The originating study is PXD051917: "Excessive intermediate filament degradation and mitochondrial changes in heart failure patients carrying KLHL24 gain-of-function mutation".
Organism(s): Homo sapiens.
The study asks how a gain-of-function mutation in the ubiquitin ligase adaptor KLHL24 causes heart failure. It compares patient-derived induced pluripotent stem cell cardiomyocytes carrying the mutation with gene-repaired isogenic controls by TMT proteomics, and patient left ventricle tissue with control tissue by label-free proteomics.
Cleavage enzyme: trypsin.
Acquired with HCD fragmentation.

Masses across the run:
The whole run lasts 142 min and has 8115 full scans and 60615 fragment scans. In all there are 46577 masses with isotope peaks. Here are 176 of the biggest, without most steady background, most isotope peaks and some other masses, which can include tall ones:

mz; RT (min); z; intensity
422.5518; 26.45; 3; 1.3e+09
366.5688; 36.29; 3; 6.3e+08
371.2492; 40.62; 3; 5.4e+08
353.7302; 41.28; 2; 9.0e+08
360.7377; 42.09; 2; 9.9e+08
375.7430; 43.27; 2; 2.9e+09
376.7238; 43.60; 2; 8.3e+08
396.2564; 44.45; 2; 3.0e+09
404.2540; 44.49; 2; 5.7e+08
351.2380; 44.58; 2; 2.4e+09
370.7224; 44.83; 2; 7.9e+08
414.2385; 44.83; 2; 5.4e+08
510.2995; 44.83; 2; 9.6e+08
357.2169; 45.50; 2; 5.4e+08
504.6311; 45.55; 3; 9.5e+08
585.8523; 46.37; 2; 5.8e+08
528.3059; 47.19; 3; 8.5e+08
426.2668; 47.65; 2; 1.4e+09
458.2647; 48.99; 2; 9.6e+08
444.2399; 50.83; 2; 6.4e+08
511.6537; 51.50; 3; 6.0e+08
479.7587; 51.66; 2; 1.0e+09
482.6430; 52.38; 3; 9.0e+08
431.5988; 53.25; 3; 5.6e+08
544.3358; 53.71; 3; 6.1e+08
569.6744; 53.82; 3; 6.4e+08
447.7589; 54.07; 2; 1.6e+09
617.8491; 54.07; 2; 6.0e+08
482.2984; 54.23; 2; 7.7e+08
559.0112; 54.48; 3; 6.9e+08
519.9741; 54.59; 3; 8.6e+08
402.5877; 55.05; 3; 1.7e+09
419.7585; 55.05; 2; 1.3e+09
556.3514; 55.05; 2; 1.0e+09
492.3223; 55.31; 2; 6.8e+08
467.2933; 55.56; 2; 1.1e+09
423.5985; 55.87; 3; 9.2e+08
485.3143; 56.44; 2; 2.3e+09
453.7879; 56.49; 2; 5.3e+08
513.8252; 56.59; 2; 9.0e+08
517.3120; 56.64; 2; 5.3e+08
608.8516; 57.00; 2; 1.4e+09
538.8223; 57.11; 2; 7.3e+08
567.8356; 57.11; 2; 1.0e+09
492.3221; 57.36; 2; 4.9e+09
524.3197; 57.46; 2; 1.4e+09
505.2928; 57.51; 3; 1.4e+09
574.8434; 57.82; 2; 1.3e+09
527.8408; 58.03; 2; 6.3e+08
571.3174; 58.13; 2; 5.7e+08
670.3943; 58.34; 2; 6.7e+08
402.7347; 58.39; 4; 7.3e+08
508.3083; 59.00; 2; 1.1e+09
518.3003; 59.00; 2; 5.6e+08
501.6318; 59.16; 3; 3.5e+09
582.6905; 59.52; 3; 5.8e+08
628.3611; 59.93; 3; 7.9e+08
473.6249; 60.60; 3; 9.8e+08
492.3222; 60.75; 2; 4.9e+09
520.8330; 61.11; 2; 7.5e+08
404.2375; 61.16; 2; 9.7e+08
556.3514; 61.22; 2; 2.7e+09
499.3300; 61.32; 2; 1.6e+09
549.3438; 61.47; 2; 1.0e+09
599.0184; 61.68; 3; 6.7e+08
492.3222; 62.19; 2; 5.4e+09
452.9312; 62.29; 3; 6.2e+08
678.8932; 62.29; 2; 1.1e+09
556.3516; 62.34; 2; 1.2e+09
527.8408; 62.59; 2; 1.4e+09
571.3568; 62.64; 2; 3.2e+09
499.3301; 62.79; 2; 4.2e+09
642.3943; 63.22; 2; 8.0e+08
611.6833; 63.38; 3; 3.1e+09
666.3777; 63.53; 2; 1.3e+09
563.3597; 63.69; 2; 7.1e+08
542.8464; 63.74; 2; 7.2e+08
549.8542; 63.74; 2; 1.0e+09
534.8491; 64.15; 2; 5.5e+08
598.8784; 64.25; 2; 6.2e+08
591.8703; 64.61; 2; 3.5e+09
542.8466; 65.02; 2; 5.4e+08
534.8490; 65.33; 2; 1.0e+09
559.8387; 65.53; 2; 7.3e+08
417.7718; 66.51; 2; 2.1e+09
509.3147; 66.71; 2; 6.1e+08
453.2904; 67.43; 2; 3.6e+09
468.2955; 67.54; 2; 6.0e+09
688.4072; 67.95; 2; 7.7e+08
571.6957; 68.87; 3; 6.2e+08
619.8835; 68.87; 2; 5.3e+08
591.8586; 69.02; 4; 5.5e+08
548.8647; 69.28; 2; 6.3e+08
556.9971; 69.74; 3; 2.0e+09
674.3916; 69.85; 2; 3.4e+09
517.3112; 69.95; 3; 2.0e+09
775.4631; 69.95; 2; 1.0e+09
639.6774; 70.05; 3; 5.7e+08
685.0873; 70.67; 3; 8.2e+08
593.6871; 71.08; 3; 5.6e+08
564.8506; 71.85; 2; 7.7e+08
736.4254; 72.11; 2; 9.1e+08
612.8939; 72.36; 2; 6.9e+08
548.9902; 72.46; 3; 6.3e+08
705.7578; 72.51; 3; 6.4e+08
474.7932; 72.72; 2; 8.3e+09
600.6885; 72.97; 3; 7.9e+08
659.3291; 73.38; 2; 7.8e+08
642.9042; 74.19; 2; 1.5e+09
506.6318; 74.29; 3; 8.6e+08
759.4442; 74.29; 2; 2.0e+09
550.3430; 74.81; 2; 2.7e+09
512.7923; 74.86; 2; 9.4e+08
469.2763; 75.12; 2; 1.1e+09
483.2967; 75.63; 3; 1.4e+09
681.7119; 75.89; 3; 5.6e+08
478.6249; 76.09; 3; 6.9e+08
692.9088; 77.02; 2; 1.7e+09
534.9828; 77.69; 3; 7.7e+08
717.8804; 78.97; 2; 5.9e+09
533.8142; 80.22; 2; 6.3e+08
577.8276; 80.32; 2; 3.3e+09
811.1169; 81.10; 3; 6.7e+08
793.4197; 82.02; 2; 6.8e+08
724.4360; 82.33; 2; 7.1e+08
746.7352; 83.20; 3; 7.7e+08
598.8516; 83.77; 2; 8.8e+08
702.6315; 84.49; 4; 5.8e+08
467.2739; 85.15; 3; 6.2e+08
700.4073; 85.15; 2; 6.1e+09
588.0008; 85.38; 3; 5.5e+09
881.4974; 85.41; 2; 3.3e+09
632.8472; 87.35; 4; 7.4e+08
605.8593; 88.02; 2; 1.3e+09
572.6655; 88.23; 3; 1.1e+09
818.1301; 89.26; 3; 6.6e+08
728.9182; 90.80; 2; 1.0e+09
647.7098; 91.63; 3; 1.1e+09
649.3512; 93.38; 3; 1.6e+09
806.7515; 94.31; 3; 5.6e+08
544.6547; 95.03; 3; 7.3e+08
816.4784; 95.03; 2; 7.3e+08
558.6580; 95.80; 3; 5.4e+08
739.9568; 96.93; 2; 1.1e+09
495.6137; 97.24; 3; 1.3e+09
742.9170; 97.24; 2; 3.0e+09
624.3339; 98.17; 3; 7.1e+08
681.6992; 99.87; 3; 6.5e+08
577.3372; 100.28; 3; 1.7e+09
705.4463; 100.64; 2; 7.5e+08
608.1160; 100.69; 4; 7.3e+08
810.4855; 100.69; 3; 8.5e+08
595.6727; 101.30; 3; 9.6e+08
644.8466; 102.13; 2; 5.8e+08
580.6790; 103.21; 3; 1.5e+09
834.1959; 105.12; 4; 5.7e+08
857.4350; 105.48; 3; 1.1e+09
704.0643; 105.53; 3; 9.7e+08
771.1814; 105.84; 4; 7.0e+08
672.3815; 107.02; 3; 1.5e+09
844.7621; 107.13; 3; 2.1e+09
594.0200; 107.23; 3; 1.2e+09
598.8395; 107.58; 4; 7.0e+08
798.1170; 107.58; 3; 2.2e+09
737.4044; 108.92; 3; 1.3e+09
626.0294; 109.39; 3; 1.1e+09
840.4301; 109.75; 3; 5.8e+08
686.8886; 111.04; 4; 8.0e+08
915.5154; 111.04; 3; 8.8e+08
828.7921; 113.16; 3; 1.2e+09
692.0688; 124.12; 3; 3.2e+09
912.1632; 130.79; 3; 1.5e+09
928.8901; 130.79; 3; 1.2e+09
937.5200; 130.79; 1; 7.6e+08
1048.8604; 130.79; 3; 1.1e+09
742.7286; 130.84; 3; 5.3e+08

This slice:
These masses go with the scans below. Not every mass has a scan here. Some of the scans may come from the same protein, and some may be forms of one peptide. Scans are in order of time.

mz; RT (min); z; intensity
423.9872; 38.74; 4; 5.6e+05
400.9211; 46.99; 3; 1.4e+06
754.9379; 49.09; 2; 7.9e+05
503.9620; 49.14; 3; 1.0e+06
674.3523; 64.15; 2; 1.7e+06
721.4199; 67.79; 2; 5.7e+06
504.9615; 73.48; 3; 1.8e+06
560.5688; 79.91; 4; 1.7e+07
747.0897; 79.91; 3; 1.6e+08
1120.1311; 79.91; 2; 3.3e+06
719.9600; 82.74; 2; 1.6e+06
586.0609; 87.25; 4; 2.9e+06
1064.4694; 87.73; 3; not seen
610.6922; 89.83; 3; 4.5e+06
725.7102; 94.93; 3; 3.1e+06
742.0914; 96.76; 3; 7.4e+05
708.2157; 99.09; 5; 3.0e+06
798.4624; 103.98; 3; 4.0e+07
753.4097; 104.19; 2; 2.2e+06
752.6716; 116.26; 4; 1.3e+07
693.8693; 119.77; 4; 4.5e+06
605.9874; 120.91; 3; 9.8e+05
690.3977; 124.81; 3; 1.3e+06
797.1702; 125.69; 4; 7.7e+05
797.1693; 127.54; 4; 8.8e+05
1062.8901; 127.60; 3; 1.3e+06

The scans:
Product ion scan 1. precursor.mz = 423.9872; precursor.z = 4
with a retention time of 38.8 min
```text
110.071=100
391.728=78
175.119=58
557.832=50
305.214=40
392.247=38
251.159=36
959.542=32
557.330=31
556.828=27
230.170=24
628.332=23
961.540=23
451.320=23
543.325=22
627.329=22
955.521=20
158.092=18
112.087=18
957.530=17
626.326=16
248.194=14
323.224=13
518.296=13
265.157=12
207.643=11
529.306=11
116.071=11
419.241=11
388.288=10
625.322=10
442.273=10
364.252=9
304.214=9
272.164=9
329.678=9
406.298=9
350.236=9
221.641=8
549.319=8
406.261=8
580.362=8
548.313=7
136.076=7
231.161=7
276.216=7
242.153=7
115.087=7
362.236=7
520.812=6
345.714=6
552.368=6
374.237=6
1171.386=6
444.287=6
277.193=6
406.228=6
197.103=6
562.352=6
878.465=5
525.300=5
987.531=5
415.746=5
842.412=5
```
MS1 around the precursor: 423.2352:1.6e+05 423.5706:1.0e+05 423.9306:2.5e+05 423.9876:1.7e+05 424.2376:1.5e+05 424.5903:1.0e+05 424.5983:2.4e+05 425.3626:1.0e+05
Matches:
  (tmtpro)-ETRTRSESPAVR (45%)
  another sequence or form (55%)
Source protein: DNA (cytosine-5)-methyltransferase 3B (DNMT3B, Q9UBC3), if the peptide is right
Annotation:
mz,ion
112.087,imm(R-NH3)
158.092,y(1)-NH3
175.119,y(1)
221.641,y(4)²⁺
265.157,y(5)²⁺
305.214,whole tag
329.678,y(6)²⁺
406.261,a(1)
442.273,y(4)
518.296,b(6)²⁺
529.306,y(5)
626.326,b(8)²⁺

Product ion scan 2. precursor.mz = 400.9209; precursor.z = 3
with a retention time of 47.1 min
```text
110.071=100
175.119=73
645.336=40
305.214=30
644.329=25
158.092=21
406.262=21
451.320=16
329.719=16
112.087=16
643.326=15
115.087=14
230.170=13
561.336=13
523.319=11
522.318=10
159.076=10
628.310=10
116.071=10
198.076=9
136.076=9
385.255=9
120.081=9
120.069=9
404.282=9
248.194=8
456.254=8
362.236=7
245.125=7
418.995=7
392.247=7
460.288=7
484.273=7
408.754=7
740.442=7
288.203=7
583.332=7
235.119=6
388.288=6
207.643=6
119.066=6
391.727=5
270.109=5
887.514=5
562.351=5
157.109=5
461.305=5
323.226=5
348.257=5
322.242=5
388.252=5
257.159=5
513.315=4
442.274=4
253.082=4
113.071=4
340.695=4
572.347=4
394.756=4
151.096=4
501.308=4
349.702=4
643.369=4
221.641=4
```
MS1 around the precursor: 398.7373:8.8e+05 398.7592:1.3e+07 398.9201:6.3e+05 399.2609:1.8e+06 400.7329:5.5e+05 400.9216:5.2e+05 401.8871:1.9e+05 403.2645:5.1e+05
Matches:
  (tmtpro)-RQVQPLR (98%)
Source protein: Coiled-coil domain-containing protein 127 (CCDC127, Q96BQ5)
Annotation:
mz,ion
112.087,imm(R-NH3)
157.109,y(1)-H2O
158.092,y(1)-NH3
175.119,y(1)
257.159,y(4)²⁺
288.203,y(2)
305.214,whole tag
385.255,y(3)
408.754,b(4)²⁺
513.315,y(4)
572.347,b(2)-NH3
740.442,y(6)

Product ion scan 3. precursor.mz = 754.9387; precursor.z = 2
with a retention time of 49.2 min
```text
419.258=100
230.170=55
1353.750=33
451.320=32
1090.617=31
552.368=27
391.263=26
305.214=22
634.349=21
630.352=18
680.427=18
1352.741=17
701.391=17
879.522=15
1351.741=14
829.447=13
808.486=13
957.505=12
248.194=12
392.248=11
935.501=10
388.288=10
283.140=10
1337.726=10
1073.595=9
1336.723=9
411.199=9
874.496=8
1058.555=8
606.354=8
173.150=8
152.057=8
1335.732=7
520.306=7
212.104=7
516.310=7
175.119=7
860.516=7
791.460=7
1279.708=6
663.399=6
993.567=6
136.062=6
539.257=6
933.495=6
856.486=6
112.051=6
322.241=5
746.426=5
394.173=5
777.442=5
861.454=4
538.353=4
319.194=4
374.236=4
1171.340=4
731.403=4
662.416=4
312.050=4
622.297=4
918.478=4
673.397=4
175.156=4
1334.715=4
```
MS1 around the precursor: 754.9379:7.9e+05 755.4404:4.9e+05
Matches:
  (tmtpro)-NPNAQQTK(tmtpro) (99%)
Source protein: Helicase-like transcription factor (HLTF, Q14527)
Annotation:
mz,ion
212.104,internal-PN
283.140,internal-PNA
305.214,whole tag
391.263,a(1)
411.199,internal-PNAQ
419.258,b(1)
451.320,y(1)
516.310,b(2)
539.257,internal-PNAQQ
552.368,y(2)
630.352,b(3)
662.416,y(3)-H2O
663.399,y(3)-NH3
673.397,a(4)
680.427,y(3)
701.391,b(4)
746.426,parent-NH3²⁺
791.460,y(4)-NH3
808.486,y(4)
829.447,b(5)
879.522,y(5)
957.505,b(6)
993.567,y(6)
1058.555,b(7)
1073.595,y(7)-NH3
1090.617,y(7)

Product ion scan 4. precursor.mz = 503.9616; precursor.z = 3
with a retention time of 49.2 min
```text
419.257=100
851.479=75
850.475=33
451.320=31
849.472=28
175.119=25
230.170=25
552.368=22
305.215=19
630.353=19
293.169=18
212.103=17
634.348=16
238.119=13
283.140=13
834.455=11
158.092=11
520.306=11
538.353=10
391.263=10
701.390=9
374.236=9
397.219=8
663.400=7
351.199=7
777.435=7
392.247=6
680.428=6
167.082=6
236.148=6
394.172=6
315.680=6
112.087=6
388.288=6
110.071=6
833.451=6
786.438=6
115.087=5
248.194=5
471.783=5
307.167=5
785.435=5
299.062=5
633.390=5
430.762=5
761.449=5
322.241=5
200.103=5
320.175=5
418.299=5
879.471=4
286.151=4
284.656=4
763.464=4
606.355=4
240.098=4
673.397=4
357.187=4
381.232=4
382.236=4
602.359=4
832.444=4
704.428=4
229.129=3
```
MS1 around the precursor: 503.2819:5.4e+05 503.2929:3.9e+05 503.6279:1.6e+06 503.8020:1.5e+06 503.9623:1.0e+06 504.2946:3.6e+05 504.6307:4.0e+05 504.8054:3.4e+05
Matches:
  (tmtpro)-NPNAQQTK(tmtpro) via the M+1 peak (99%)
Source protein: Helicase-like transcription factor (HLTF, Q14527)
Annotation:
mz,ion
283.140,internal-PNA
305.215,whole tag
391.263,a(1)
419.257,b(1)
451.320,y(1)
552.368,y(2)
602.359,a(3)
630.353,b(3)
663.400,y(3)-NH3
673.397,a(4)
680.428,y(3)
701.390,b(4)

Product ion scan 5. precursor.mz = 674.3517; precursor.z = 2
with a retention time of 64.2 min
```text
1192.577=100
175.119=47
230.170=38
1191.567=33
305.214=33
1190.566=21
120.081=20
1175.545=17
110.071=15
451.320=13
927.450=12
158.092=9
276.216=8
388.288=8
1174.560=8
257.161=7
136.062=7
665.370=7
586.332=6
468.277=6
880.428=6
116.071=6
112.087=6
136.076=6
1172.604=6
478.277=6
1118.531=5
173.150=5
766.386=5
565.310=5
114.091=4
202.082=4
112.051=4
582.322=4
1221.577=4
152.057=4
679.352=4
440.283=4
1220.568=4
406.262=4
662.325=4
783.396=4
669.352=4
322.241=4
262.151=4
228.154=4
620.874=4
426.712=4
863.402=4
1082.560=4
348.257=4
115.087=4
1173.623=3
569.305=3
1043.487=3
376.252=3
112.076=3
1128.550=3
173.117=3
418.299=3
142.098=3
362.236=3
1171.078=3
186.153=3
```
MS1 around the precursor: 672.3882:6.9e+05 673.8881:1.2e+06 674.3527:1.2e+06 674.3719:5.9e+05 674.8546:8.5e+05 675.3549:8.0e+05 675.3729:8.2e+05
Matches:
  (tmtpro)-YNSNSGFVR (99%)
Source protein: Eukaryotic elongation factor 2 kinase (EEF2K, O00418)
Annotation:
mz,ion
112.087,imm(R-NH3)
120.081,imm(F)
136.076,imm(Y)
158.092,y(1)-NH3
175.119,y(1)
257.161,y(2)-NH3
305.214,whole tag
440.283,a(1)
468.277,b(1)
478.277,y(4)
565.310,y(5)
582.322,b(2)
662.325,y(6)-NH3
669.352,b(3)
679.352,y(6)
766.386,y(7)
783.396,b(4)
863.402,y(8)-NH3
880.428,y(8)
927.450,b(6)

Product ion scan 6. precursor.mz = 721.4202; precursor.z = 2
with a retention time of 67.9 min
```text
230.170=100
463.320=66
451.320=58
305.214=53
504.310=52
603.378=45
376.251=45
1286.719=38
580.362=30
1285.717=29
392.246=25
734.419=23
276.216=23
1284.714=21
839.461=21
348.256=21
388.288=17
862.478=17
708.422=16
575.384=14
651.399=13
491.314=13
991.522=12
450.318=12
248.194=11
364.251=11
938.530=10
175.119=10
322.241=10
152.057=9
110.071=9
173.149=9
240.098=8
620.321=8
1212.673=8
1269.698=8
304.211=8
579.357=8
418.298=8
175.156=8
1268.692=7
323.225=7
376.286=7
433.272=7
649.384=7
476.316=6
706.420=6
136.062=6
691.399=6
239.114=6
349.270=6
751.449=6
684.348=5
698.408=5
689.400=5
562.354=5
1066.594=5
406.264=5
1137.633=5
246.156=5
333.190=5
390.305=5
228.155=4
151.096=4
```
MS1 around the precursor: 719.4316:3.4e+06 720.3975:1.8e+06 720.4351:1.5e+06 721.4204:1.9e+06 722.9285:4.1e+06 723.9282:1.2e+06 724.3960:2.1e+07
Matches:
  (tmtpro)-AQVMQEK(tmtpro) (99%)
Source protein: Coiled-coil domain-containing protein 127 (CCDC127, Q96BQ5)
Annotation:
mz,ion
305.214,whole tag
348.256,a(1)
376.251,b(1)
451.320,y(1)
476.316,a(2)
504.310,b(2)
562.354,y(2)-H2O
575.384,a(3)
580.362,y(2)
603.378,b(3)
691.399,y(3)-NH3
706.420,a(4)
708.422,y(3)
734.419,b(4)
839.461,y(4)
862.478,b(5)
938.530,y(5)
991.522,b(6)
1066.594,y(6)

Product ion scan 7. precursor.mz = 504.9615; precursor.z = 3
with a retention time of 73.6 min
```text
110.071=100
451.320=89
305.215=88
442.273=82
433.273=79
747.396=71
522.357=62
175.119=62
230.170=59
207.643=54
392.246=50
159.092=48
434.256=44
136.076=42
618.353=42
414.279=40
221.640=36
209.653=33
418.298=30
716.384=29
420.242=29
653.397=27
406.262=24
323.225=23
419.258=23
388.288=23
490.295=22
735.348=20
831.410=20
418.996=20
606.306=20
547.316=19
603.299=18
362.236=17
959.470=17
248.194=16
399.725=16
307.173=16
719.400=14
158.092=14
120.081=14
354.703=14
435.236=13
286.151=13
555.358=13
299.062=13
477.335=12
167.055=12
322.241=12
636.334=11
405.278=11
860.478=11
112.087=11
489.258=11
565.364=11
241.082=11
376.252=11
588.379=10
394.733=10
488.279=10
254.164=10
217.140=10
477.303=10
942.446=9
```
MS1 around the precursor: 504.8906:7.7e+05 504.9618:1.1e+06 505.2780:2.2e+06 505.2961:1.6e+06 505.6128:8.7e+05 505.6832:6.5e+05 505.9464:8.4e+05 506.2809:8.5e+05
Matches:
  (tmtpro)-QGQELMAK(tmtpro) (99%)
Source protein: GDH/6PGL endoplasmic bifunctional protein (H6PD, O95479)
Annotation:
mz,ion
305.215,whole tag
405.278,a(1)
433.273,b(1)
451.320,y(1)
490.295,b(2)
522.357,y(2)
618.353,b(3)
653.397,y(3)
719.400,a(4)
747.396,b(4)
860.478,b(5)
Probably co-isolated: (tmtpro)-HIQDLNWQR [z=3] - y(1) 175.119, y(3) 489.258, b(2) 555.358, y(4) 603.299, y(5) 716.384, y(6) 831.410, y(7) 959.470

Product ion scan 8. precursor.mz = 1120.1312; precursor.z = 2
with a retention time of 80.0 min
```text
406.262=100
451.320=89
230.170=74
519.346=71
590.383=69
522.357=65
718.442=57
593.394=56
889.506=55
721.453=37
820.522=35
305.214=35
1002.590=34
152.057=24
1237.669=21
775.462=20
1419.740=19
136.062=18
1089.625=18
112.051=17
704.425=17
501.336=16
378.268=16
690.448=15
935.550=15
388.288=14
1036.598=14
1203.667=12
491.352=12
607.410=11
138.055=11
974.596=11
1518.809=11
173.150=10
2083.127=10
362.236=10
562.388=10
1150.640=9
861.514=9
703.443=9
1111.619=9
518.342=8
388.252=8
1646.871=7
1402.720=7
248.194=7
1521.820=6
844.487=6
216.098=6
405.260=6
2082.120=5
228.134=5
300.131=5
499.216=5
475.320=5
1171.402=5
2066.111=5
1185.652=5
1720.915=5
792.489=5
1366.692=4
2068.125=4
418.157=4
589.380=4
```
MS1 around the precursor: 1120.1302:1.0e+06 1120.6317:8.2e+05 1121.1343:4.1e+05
Matches:
  (tmtpro)-TIAQGNLSNTDVQAAK(tmtpro) (99%)
Source protein: Cytochrome b-c1 complex subunit 2, mitochondrial (UQCRC2, P22695)
Annotation:
mz,ion
216.098,internal-NT
228.134,internal-NL
300.131,internal-QGN
305.214,whole tag
378.268,a(1)
406.262,b(1)
418.157,internal-SNTD
451.320,y(1)
491.352,a(2)
501.336,b(2)-H2O
519.346,b(2)
522.357,y(2)
562.388,a(3)
590.383,b(3)
593.394,y(3)
690.448,a(4)
703.443,y(4)-H2O
704.425,y(4)-NH3
718.442,b(4)
721.453,y(4)
775.462,b(5)
820.522,y(5)
861.514,a(6)
889.506,b(6)
935.550,y(6)
974.596,a(7)
1002.590,b(7)
1036.598,y(7)
1089.625,b(8)
1111.619,parent-NH3²⁺
1150.640,y(8)
1185.652,b(9)-H2O
1203.667,b(9)
1237.669,y(9)
1402.720,b(11)-NH3
1419.740,b(11)
1518.809,b(12)
1521.820,y(12)
1646.871,b(13)
1720.915,y(14)

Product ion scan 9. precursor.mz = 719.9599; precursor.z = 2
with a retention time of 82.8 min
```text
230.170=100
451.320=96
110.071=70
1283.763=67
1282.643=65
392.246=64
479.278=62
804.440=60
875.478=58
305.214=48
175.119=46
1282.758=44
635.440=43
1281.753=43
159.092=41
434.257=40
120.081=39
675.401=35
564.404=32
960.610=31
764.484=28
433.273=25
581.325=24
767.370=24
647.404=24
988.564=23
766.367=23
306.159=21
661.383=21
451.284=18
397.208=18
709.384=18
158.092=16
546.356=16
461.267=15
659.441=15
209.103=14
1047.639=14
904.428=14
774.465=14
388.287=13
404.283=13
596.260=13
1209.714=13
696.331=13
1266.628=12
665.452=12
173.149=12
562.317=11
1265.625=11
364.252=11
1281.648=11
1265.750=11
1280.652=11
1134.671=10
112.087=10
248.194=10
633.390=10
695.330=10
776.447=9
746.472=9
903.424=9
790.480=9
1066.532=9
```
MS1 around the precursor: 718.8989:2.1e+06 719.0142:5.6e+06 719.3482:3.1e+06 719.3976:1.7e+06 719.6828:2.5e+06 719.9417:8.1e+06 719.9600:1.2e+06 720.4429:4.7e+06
Matches:
  (tmtpro)-QEVIITK(tmtpro) (80%)
  another sequence or form (20%)
Source protein: Helicase-like transcription factor (HLTF, Q14527), if the peptide is right
Annotation:
mz,ion
305.214,whole tag
433.273,b(1)
451.320,y(1)
562.317,b(2)
633.390,a(3)
661.383,b(3)
665.452,y(3)
746.472,a(4)
774.465,b(4)
Probably co-isolated: (tmtpro)-SSPVEALK(tmtpro) [z=2] - b(2) 479.278, y(2) 564.404, y(3) 635.440, b(4) 675.401, y(4) 764.484, b(5) 804.440, b(6) 875.478, y(6) 960.610, b(7) 988.564, y(7) 1047.639

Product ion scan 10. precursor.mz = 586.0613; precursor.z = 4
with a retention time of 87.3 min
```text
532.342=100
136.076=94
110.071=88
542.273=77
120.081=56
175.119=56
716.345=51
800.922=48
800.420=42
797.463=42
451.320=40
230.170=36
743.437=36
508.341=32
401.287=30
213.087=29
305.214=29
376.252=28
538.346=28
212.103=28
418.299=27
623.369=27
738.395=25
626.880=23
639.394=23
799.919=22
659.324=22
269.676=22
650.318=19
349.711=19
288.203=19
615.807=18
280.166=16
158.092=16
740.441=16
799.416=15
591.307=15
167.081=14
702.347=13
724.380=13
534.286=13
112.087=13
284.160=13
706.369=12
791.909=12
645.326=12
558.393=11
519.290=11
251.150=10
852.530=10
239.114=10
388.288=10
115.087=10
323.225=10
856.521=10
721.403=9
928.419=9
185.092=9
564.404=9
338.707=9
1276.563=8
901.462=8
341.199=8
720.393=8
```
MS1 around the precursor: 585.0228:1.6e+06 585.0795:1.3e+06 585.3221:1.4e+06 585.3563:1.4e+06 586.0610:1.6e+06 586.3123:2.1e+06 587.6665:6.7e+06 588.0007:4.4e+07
Matches:
  (tmtpro)-AGSRYEDFSNLGTTHLLR (99%)
Source protein: Cytochrome b-c1 complex subunit 2, mitochondrial (UQCRC2, P22695)
Annotation:
mz,ion
110.071,imm(H)
112.087,imm(R-NH3)
120.081,imm(F)
136.076,imm(Y)
158.092,y(1)-NH3
175.119,y(1)
239.114,internal-TH
251.150,internal-HL
269.676,y(4)²⁺
288.203,y(2)
305.214,whole tag
338.707,b(4)²⁺
376.252,b(1)
401.287,y(3)
538.346,y(4)
542.273,b(7)²⁺
615.807,b(8)²⁺
639.394,y(5)
650.318,b(9)-H2O²⁺
659.324,b(9)²⁺
716.345,b(10)²⁺
740.441,y(6)
797.463,y(7)

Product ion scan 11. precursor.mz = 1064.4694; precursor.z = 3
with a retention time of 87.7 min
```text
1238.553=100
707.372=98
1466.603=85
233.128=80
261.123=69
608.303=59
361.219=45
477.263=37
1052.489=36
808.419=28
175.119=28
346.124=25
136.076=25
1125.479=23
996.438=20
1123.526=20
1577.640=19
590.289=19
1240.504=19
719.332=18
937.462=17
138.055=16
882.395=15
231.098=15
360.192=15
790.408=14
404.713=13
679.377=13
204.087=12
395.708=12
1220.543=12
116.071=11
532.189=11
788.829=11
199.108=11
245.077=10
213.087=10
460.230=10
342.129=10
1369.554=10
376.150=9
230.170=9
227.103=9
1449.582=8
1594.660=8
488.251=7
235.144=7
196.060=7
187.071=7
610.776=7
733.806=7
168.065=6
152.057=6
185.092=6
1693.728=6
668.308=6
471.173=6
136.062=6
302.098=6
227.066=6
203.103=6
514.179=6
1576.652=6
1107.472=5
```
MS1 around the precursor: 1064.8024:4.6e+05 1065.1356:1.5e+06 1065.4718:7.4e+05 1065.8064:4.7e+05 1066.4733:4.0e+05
Matches:
  (tmtpro)-GDMVTEDADPYVQPEDENYENDSVR (99%)
Source protein: Dystrobrevin alpha (DTNA, Q9Y4J8)
Annotation:
mz,ion
136.076,imm(Y)
175.119,y(1)
185.092,internal-DP-CO
187.071,internal-DA
199.108,internal-PE-CO
203.103,internal-TE-CO
213.087,internal-DP
227.066,internal-ED-H2O
227.103,internal-PE
231.098,internal-TE
233.128,internal-PY-CO
245.077,internal-ED
261.123,internal-PY
302.098,internal-DAD
342.129,internal-PED
346.124,internal-TED
360.192,internal-PYV
361.219,y(3)
376.150,internal-DPY
471.173,internal-PEDE
477.263,b(2)
488.251,internal-PYVQ
590.289,y(5)
608.303,b(3)
679.377,a(4)
707.372,b(4)
719.332,y(6)
733.806,y(12)²⁺
788.829,y(13)-H2O²⁺
790.408,b(5)-H2O
808.419,b(5)
882.395,y(7)
937.462,b(6)
996.438,y(8)
1052.489,b(7)
1107.472,y(9)-H2O
1123.526,b(8)
1125.479,y(9)
1220.543,b(9)-H2O
1238.553,b(9)
1240.504,y(10)
1369.554,y(11)
1449.582,y(12)-NH3
1466.603,y(12)
1576.652,y(13)-H2O
1577.640,y(13)-NH3
1594.660,y(13)
1693.728,y(14)

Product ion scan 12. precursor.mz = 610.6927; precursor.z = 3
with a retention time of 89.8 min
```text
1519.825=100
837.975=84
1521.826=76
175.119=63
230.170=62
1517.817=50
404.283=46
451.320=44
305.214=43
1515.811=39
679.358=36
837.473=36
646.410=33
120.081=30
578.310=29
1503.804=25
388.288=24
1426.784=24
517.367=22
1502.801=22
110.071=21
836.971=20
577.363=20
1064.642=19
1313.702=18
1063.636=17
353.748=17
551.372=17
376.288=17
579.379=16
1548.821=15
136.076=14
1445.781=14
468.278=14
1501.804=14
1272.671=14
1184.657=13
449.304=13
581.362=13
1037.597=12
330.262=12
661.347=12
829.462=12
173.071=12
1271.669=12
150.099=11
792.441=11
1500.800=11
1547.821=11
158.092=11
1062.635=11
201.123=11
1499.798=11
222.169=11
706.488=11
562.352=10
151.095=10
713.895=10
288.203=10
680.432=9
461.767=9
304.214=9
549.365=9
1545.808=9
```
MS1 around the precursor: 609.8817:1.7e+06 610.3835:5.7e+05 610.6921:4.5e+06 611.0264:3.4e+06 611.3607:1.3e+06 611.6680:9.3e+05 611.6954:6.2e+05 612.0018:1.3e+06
Matches:
  (tmtpro)-VIEFSEDK(tmtpro)VR (99%)
Source protein: Tight junction-associated protein 1 (TJAP1, Q5JTD0)
Annotation:
mz,ion
120.081,imm(F)
158.092,y(1)-NH3
175.119,y(1)
305.214,whole tag
353.748,y(3)²⁺
376.288,a(1)
404.283,b(1)
517.367,b(2)
646.410,b(3)
706.488,y(3)
713.895,y(9)²⁺
1037.597,y(6)
1184.657,y(7)
1313.702,y(8)
1426.784,y(9)

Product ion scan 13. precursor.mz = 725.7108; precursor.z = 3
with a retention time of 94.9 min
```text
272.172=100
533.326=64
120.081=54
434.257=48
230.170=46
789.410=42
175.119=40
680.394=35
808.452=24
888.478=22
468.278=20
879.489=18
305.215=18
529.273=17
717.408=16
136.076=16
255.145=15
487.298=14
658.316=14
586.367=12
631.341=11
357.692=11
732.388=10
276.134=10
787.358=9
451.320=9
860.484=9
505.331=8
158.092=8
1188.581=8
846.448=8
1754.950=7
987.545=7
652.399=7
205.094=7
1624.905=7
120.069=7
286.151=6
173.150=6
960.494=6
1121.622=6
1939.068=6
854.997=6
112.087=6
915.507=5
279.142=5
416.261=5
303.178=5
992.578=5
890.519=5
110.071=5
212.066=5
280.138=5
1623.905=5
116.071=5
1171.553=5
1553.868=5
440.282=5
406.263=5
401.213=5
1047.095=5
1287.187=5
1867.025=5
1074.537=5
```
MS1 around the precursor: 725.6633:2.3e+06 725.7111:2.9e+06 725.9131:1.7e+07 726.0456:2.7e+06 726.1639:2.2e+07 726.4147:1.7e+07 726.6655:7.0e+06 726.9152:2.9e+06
Matches:
  (tmtpro)-YYTGVVNNNEMVALQR (99%)
Source protein: Helicase-like transcription factor (HLTF, Q14527)
Annotation:
mz,ion
112.087,imm(R-NH3)
136.076,imm(Y)
158.092,y(1)-NH3
175.119,y(1)
286.151,y(2)-NH3
303.178,y(2)
305.215,whole tag
416.261,y(3)
440.282,a(1)
468.278,b(1)
487.298,y(4)
586.367,y(5)
631.341,b(2)
717.408,y(6)
732.388,b(3)
789.410,b(4)
846.448,y(7)
860.484,a(5)
888.478,b(5)
960.494,y(8)
987.545,b(6)
1074.537,y(9)
1171.553,y(10)-NH3
1188.581,y(10)
Probably co-isolated: (tmtpro)-EVFQALEAGK(tmtpro)K(tmtpro)EEQEPR [z=4] - y(2) 272.172, y(3) 401.213, y(4) 529.273, b(2) 533.326, y(5) 658.316, b(3) 680.394, y(6) 787.358, b(4) 808.452, b(5) 879.489, b(6) 992.578, b(7) 1121.622

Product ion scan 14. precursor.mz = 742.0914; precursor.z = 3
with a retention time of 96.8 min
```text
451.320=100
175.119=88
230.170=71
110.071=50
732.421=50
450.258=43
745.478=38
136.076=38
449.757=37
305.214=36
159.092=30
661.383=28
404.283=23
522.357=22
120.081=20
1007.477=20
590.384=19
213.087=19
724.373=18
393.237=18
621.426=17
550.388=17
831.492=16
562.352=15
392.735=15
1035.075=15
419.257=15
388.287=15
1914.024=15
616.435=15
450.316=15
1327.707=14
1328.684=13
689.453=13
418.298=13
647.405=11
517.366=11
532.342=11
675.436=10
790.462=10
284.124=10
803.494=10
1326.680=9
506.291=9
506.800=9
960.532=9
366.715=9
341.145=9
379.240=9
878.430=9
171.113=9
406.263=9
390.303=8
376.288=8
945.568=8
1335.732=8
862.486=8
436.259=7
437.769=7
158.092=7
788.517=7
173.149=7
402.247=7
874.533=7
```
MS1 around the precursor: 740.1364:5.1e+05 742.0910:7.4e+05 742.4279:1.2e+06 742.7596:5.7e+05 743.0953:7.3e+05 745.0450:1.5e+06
Matches:
  (tmtpro)-VSAVEVWGK(tmtpro)EENLR (90%)
Source protein: Kinesin-like protein KIF26B (KIF26B, Q2KJY2)
Annotation:
mz,ion
158.092,y(1)-NH3
159.092,imm(W)
175.119,y(1)
305.214,whole tag
376.288,a(1)
402.247,y(3)
404.283,b(1)
562.352,b(3)
790.462,b(5)
1335.732,y(8)

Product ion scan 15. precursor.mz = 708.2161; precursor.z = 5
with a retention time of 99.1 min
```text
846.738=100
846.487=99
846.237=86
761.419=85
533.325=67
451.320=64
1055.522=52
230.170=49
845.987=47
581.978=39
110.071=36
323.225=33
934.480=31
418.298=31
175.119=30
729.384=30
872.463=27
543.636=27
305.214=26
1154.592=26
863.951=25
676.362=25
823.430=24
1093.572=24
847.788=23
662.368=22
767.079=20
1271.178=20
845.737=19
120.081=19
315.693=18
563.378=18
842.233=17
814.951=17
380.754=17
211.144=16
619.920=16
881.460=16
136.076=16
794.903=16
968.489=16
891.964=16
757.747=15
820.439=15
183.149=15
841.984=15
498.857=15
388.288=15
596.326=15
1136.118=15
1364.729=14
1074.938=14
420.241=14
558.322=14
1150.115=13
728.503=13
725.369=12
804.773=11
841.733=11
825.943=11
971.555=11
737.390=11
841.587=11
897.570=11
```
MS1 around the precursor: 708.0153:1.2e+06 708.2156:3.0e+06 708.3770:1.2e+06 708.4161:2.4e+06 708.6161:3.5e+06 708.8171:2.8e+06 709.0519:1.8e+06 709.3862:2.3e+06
Matches:
  (tmtpro)-IVSRPEELREDDVGTGAGLLEIK(tmtpro)K(tmtpro) (90%)
Source protein: T-complex protein 1 subunit gamma (CCT3, P49368)
Annotation:
mz,ion
305.214,whole tag
380.754,b(4)²⁺
418.298,b(1)
451.320,y(1)
498.857,y(3)²⁺
543.636,b(11)³⁺
558.322,b(7)²⁺
563.378,y(4)²⁺
581.978,b(12)³⁺
619.920,y(5)²⁺
729.384,b(18)³⁺
767.079,b(19)³⁺
804.773,b(20)³⁺
814.951,b(11)²⁺
847.788,b(21)³⁺
863.951,b(12)-NH3²⁺
872.463,b(12)²⁺
897.570,y(12)²⁺
1093.572,b(18)²⁺
1150.115,b(19)²⁺
1271.178,b(21)²⁺
Probably co-isolated: (tmtpro)-DIPMPLVSSGVEHGNLR [z=3] - y(1) 175.119, b(2) 533.325, y(5) 596.326, y(6) 725.369, b(4) 761.419, y(8) 881.460, y(9) 968.489, b(6) 971.555, y(10) 1055.522, y(11) 1154.592, y(13) 1364.729

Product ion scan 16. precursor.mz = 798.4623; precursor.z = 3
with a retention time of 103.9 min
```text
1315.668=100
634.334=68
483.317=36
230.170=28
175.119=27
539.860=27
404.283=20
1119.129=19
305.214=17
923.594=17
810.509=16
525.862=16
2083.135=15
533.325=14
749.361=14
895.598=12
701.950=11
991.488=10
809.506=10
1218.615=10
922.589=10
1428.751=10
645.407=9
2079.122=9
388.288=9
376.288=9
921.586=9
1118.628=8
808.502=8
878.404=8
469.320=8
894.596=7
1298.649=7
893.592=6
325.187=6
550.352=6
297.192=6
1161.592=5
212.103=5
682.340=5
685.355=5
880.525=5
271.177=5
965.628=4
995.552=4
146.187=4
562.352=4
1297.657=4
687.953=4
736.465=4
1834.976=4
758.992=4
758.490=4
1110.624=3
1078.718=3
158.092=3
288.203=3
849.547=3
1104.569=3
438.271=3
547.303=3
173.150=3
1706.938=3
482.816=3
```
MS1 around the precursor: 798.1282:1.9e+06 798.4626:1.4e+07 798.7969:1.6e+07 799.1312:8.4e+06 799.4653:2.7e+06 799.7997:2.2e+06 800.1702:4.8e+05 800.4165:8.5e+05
Matches:
  (tmtpro)-VEK(tmtpro)IPGGIIEDSC(cam)VLR (99%)
Source protein: T-complex protein 1 subunit gamma (CCT3, P49368)
Annotation:
mz,ion
158.092,y(1)-NH3
175.119,y(1)
212.103,internal-PGG
271.177,y(2)-NH3
288.203,y(2)
305.214,whole tag
325.187,internal-IPGG
376.288,a(1)
404.283,b(1)
438.271,internal-PGGII
483.317,b(3)²⁺
533.325,b(2)
539.860,b(4)²⁺
547.303,y(4)
562.352,internal-EK(tmtpro)
634.334,y(5)
645.407,b(7)²⁺
701.950,b(8)²⁺
749.361,y(6)
758.490,b(9)²⁺
758.992,b(9)²⁺ 13C
878.404,y(7)
880.525,b(11)²⁺
965.628,b(3)
991.488,y(8)
995.552,y(15)²⁺
1078.718,b(4)
1104.569,y(9)
1161.592,y(10)
1218.615,y(11)
1297.657,y(12)-H2O
1298.649,y(12)-NH3
1315.668,y(12)
1428.751,y(13)

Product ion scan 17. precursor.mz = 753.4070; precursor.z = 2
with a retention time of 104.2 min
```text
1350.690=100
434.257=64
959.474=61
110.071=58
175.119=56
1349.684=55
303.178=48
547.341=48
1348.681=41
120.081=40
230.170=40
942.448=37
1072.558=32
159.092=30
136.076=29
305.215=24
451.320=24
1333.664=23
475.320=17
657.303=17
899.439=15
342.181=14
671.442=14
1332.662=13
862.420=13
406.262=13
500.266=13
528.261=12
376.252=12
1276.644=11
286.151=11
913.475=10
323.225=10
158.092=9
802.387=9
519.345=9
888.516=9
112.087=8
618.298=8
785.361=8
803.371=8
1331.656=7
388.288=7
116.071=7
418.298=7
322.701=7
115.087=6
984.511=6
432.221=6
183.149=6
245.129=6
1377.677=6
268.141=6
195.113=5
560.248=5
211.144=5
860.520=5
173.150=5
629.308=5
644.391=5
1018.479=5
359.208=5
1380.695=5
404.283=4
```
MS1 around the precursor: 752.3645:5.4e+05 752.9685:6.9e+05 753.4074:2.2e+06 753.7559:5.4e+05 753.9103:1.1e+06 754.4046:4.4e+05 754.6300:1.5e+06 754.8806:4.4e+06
Matches:
  (tmtpro)-ELPPFWEQR (99%)
Source protein: Helicase-like transcription factor (HLTF, Q14527)
Annotation:
mz,ion
112.087,imm(R-NH3)
120.081,imm(F)
158.092,y(1)-NH3
159.092,imm(W)
175.119,y(1)
183.149,internal-LP-CO
195.113,internal-PP
211.144,internal-LP
245.129,internal-PF
286.151,y(2)-NH3
303.178,y(2)
305.215,whole tag
342.181,internal-PPF
406.262,a(1)
432.221,y(3)
434.257,b(1)
519.345,a(2)
528.261,internal-PPFW
547.341,b(2)
560.248,internal-PFWE
618.298,y(4)
644.391,b(3)
657.303,internal-PPFWE
785.361,internal-PPFWEQ
860.520,a(5)
862.420,y(6)
888.516,b(5)
942.448,y(7)-NH3
959.474,y(7)
1072.558,y(8)

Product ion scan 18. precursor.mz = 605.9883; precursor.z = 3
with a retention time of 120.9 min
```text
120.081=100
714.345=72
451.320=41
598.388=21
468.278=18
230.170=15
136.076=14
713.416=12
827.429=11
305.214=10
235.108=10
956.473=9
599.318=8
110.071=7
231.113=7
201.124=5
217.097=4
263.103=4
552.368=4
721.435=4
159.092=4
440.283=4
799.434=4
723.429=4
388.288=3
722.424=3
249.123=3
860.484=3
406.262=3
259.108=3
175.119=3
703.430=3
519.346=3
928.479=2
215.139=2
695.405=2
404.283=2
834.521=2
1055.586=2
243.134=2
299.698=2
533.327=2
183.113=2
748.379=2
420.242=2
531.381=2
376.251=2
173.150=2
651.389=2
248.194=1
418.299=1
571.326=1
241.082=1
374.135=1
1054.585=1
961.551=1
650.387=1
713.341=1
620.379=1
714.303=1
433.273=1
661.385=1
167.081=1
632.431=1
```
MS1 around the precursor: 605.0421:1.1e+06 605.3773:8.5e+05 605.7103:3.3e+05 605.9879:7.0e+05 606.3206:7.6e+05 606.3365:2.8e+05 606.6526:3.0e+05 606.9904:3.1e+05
Matches:
  (tmtpro)-YMDIEFDFK(tmtpro) (99%)
Source protein: Unconventional myosin-Ia (MYO1A, Q9UBC5) (or a close relative)
Annotation:
mz,ion
120.081,imm(F)
136.076,imm(Y)
215.139,internal-IE-CO
235.108,internal-FD-CO
243.134,internal-IE
263.103,internal-FD
299.698,y(2)²⁺
305.214,whole tag
440.283,a(1)
451.320,y(1)
468.278,b(1)
571.326,a(2)
598.388,y(2)
599.318,b(2)
695.405,y(3)-H2O
713.416,y(3)
714.345,b(3)
799.434,a(4)
827.429,b(4)
860.484,y(4)
928.479,a(5)
956.473,b(5)

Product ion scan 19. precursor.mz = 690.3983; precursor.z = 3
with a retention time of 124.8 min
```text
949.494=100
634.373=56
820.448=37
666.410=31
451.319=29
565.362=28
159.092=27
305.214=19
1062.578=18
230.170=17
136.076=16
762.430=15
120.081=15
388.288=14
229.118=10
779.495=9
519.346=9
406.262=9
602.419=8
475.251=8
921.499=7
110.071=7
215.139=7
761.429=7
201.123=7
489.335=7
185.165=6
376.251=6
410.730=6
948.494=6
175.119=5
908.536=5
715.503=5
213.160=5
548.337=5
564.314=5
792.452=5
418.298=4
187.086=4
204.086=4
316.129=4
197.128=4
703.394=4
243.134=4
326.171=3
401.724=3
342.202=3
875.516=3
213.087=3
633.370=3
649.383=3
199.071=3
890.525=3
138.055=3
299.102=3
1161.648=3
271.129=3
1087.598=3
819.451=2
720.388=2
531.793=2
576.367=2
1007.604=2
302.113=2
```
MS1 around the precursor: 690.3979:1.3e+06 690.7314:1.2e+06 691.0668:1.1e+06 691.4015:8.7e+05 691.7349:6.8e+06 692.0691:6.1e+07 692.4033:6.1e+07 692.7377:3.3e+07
Matches:
  (tmtpro)-TLDWEIVELTNK(tmtpro) (99%)
Source protein: Tight junction-associated protein 1 (TJAP1, Q5JTD0)
Annotation:
mz,ion
159.092,imm(W)
185.165,internal-IV-CO
197.128,internal-LT-H2O
201.123,internal-LD-CO
213.160,internal-IV
215.139,internal-LT
229.118,internal-LD
243.134,internal-EI
302.113,internal-DW
305.214,whole tag
316.129,internal-WE
342.202,internal-EIV
406.262,b(1)
451.319,y(1)
519.346,b(2)
548.337,y(2)-NH3
565.362,y(2)
634.373,b(3)
649.383,y(3)-NH3
666.410,y(3)
779.495,y(4)
792.452,a(4)
820.448,b(4)
890.525,y(5)-H2O
908.536,y(5)
921.499,a(5)
949.494,b(5)
1007.604,y(6)
1062.578,b(6)
1161.648,b(7)

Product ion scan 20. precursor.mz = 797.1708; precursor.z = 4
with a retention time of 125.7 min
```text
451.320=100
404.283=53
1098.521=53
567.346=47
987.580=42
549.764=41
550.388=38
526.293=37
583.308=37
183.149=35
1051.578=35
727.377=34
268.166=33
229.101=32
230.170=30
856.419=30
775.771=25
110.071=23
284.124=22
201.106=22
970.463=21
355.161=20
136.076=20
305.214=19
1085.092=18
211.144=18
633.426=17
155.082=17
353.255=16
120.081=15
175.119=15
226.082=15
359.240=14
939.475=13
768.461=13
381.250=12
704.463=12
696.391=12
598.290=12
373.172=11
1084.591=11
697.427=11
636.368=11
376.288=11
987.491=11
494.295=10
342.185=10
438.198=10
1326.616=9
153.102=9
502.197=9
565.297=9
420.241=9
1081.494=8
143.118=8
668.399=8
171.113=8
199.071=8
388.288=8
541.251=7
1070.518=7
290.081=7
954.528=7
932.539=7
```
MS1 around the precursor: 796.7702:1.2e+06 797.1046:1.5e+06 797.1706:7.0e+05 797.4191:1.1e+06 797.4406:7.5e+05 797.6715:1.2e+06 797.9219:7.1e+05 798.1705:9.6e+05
Matches:
  (tmtpro)-VYC(cam)ENQPMLPIGLSDIPGEAM(ox)VK(tmtpro) (99%)
Source protein: Casein kinase II subunit beta (CSNK2B, P67870)
Annotation:
mz,ion
136.076,imm(Y)
143.118,internal-IG-CO
155.082,internal-PG
171.113,internal-IG
183.149,internal-LP-CO
201.106,internal-PM-CO
211.144,internal-LP
229.101,internal-PM
268.166,internal-PIG
284.124,internal-PGE
290.081,internal-C(cam)E
305.214,whole tag
342.185,internal-PML
355.161,internal-PGEA
373.172,internal-GLSD
376.288,a(1)
381.250,internal-LPIG
404.283,b(1)
451.320,y(1)
494.295,y(7)-CH4SO²⁺
502.197,internal-PGEAM(ox)
526.293,y(7)²⁺
550.388,y(2)
567.346,b(2)
583.308,internal-PIGLSD
633.426,y(3)-CH4SO
697.427,y(3)
704.463,y(4)-CH4SO
727.377,b(3)
768.461,y(4)
856.419,b(4)
954.528,y(6)
970.463,b(5)
987.580,y(7)-CH4SO
1051.578,y(7)
1081.494,b(6)-NH3
1098.521,b(6)
1326.616,b(8)

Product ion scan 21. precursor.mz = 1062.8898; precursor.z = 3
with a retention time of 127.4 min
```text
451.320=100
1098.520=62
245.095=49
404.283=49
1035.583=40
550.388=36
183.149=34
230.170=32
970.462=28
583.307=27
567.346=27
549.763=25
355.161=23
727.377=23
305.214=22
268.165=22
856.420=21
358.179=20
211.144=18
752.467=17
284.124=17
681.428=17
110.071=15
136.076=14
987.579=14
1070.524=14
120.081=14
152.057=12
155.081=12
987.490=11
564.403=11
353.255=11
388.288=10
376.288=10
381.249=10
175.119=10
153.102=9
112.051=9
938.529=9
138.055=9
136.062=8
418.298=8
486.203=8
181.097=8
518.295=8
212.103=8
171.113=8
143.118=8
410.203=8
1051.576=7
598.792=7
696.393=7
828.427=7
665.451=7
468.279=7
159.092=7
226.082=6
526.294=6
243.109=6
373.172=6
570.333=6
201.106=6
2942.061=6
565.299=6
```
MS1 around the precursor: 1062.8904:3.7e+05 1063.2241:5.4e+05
Matches:
  (tmtpro)-VYC(cam)ENQPM(ox)LPIGLSDIPGEAMVK(tmtpro) via the M+1 peak (55%)
  (tmtpro)-VYC(cam)ENQPMLPIGLSDIP(ox)GEAMVK(tmtpro) via the M+1 peak (15%)
  (tmtpro)-VYC(cam)ENQP(ox)MLPIGLSDIPGEAMVK(tmtpro) via the M+1 peak (15%)
  (tmtpro)-VYC(cam)ENQPMLP(ox)IGLSDIPGEAMVK(tmtpro) via the M+1 peak (15%)
Source protein: Casein kinase II subunit beta (CSNK2B, P67870)
Annotation (top candidate):
mz,ion
136.076,imm(Y)
143.118,internal-IG-CO
155.081,internal-PG
171.113,internal-IG
183.149,internal-LP-CO
211.144,internal-LP
243.109,internal-NQ
245.095,internal-PM(ox)
268.165,internal-PIG
284.124,internal-PGE
305.214,whole tag
355.161,internal-PGEA
358.179,internal-PM(ox)L
373.172,internal-GLSD
376.288,a(1)
381.249,internal-LPIG
404.283,b(1)
451.320,y(1)
468.279,internal-PIGLS
486.203,internal-PGEAM
518.295,y(7)²⁺
550.388,y(2)
567.346,b(2)
583.307,internal-PIGLSD
681.428,y(3)
727.377,b(3)
752.467,y(4)
828.427,a(4)
856.420,b(4)
938.529,y(6)
970.462,b(5)
1035.583,y(7)
1070.524,a(6)
1098.520,b(6)

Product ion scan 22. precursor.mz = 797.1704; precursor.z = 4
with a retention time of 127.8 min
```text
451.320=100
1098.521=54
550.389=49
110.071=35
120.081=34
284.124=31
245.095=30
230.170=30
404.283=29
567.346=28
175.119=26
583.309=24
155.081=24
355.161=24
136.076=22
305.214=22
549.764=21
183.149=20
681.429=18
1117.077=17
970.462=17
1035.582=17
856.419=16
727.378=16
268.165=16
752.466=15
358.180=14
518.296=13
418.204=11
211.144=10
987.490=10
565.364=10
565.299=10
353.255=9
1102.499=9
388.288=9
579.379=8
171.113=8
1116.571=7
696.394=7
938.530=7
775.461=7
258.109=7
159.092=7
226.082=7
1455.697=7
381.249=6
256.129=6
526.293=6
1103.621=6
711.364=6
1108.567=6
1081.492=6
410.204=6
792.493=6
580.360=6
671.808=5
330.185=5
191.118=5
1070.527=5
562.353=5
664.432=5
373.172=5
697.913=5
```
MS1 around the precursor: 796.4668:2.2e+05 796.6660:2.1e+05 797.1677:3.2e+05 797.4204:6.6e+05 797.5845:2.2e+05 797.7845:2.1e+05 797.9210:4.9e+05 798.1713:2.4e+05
Same precursor as scan 20, but 2 min later. A modification may sit on another residue here, which would move the fragments between the two sites. Shared peaks include scan 20's b(1), b(2), b(3), b(4), b(5), b(6), y(1) and y(2).
Matches:
  (tmtpro)-VYC(cam)ENQPM(ox)LPIGLSDIPGEAMVK(tmtpro) (99%)
Source protein: Casein kinase II subunit beta (CSNK2B, P67870)
Annotation:
mz,ion
136.076,imm(Y)
155.081,internal-PG
171.113,internal-IG
183.149,internal-LP-CO
211.144,internal-LP
245.095,internal-PM(ox)
258.109,internal-GEA
268.165,internal-PIG
284.124,internal-PGE
305.214,whole tag
355.161,internal-PGEA
358.180,internal-PM(ox)L
373.172,internal-GLSD
381.249,internal-LPIG
404.283,b(1)
451.320,y(1)
518.296,y(7)²⁺
550.389,y(2)
567.346,b(2)
583.309,internal-PIGLSD
681.429,y(3)
727.378,b(3)
752.466,y(4)
856.419,b(4)
938.530,y(6)
970.462,b(5)
1035.582,y(7)
1070.527,a(6)
1081.492,b(6)-NH3
1098.521,b(6)
1455.697,b(9)

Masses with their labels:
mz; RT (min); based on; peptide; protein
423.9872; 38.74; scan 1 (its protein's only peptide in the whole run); (tmtpro)-ETRTRSESPAVR (only a guess); DNMT3B, if the peptide is right (rests on one peptide)
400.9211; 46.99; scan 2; (tmtpro)-RQVQPLR; CCDC127
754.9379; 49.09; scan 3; (tmtpro)-NPNAQQTK(tmtpro); HLTF
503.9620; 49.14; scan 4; (tmtpro)-NPNAQQTK(tmtpro) via the M+1 peak; HLTF
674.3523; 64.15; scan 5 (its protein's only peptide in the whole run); (tmtpro)-YNSNSGFVR; EEF2K (rests on one peptide)
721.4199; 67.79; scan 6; (tmtpro)-AQVMQEK(tmtpro); CCDC127
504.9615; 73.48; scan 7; (tmtpro)-QGQELMAK(tmtpro); H6PD
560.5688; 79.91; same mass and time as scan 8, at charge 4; (tmtpro)-TIAQGNLSNTDVQAAK(tmtpro); UQCRC2
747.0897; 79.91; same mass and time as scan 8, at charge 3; (tmtpro)-TIAQGNLSNTDVQAAK(tmtpro); UQCRC2
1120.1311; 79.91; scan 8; (tmtpro)-TIAQGNLSNTDVQAAK(tmtpro); UQCRC2
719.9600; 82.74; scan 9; (tmtpro)-QEVIITK(tmtpro) (uncertain); HLTF, if the peptide is right
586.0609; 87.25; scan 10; (tmtpro)-AGSRYEDFSNLGTTHLLR; UQCRC2
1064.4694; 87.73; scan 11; (tmtpro)-GDMVTEDADPYVQPEDENYENDSVR; DTNA
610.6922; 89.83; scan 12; (tmtpro)-VIEFSEDK(tmtpro)VR; TJAP1
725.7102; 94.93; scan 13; (tmtpro)-YYTGVVNNNEMVALQR; HLTF
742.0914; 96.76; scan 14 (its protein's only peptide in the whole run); (tmtpro)-VSAVEVWGK(tmtpro)EENLR; KIF26B (rests on one peptide)
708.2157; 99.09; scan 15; (tmtpro)-IVSRPEELREDDVGTGAGLLEIK(tmtpro)K(tmtpro); CCT3
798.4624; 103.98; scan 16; (tmtpro)-VEK(tmtpro)IPGGIIEDSC(cam)VLR; CCT3
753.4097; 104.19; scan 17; (tmtpro)-ELPPFWEQR; HLTF
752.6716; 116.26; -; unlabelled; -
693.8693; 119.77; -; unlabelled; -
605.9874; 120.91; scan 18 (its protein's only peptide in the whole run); (tmtpro)-YMDIEFDFK(tmtpro); MYO1A (or a close relative) (rests on one peptide)
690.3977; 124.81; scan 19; (tmtpro)-TLDWEIVELTNK(tmtpro); TJAP1
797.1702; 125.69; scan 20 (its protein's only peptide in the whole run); (tmtpro)-VYC(cam)ENQPMLPIGLSDIPGEAM(ox)VK(tmtpro); CSNK2B (rests on one peptide)
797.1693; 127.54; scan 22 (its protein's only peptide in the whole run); (tmtpro)-VYC(cam)ENQPM(ox)LPIGLSDIPGEAMVK(tmtpro); CSNK2B (rests on one peptide)
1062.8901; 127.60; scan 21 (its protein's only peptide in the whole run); (tmtpro)-VYC(cam)ENQPM(ox)LPIGLSDIPGEAMVK(tmtpro) via the M+1 peak (site uncertain); CSNK2B (rests on one peptide)

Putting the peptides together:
- Scans 2 and 6: 2 peptides of Coiled-coil domain-containing protein 127 (CCDC127, Q96BQ5). These scans cover residues 125-138 of its 260 residues.
- Scans 3, 4, 13 and 17: 3 peptides of Helicase-like transcription factor (HLTF, Q14527). These scans cover residues 72-87, 259-267 and 564-571 of its 1009 residues. Scan 9 may belong here too.
- Scans 8 and 10: 2 peptides of Cytochrome b-c1 complex subunit 2, mitochondrial (UQCRC2, P22695). These scans cover residues 67-84 and 360-375 of its 453 residues.
- Scans 12 and 19: 2 peptides of Tight junction-associated protein 1 (TJAP1, Q5JTD0). These scans cover residues 139-150 and 331-340 of its 557 residues.
- Scans 15 and 16: 2 peptides of T-complex protein 1 subunit gamma (CCT3, P49368). These scans cover residues 201-216 and 331-354 of its 545 residues.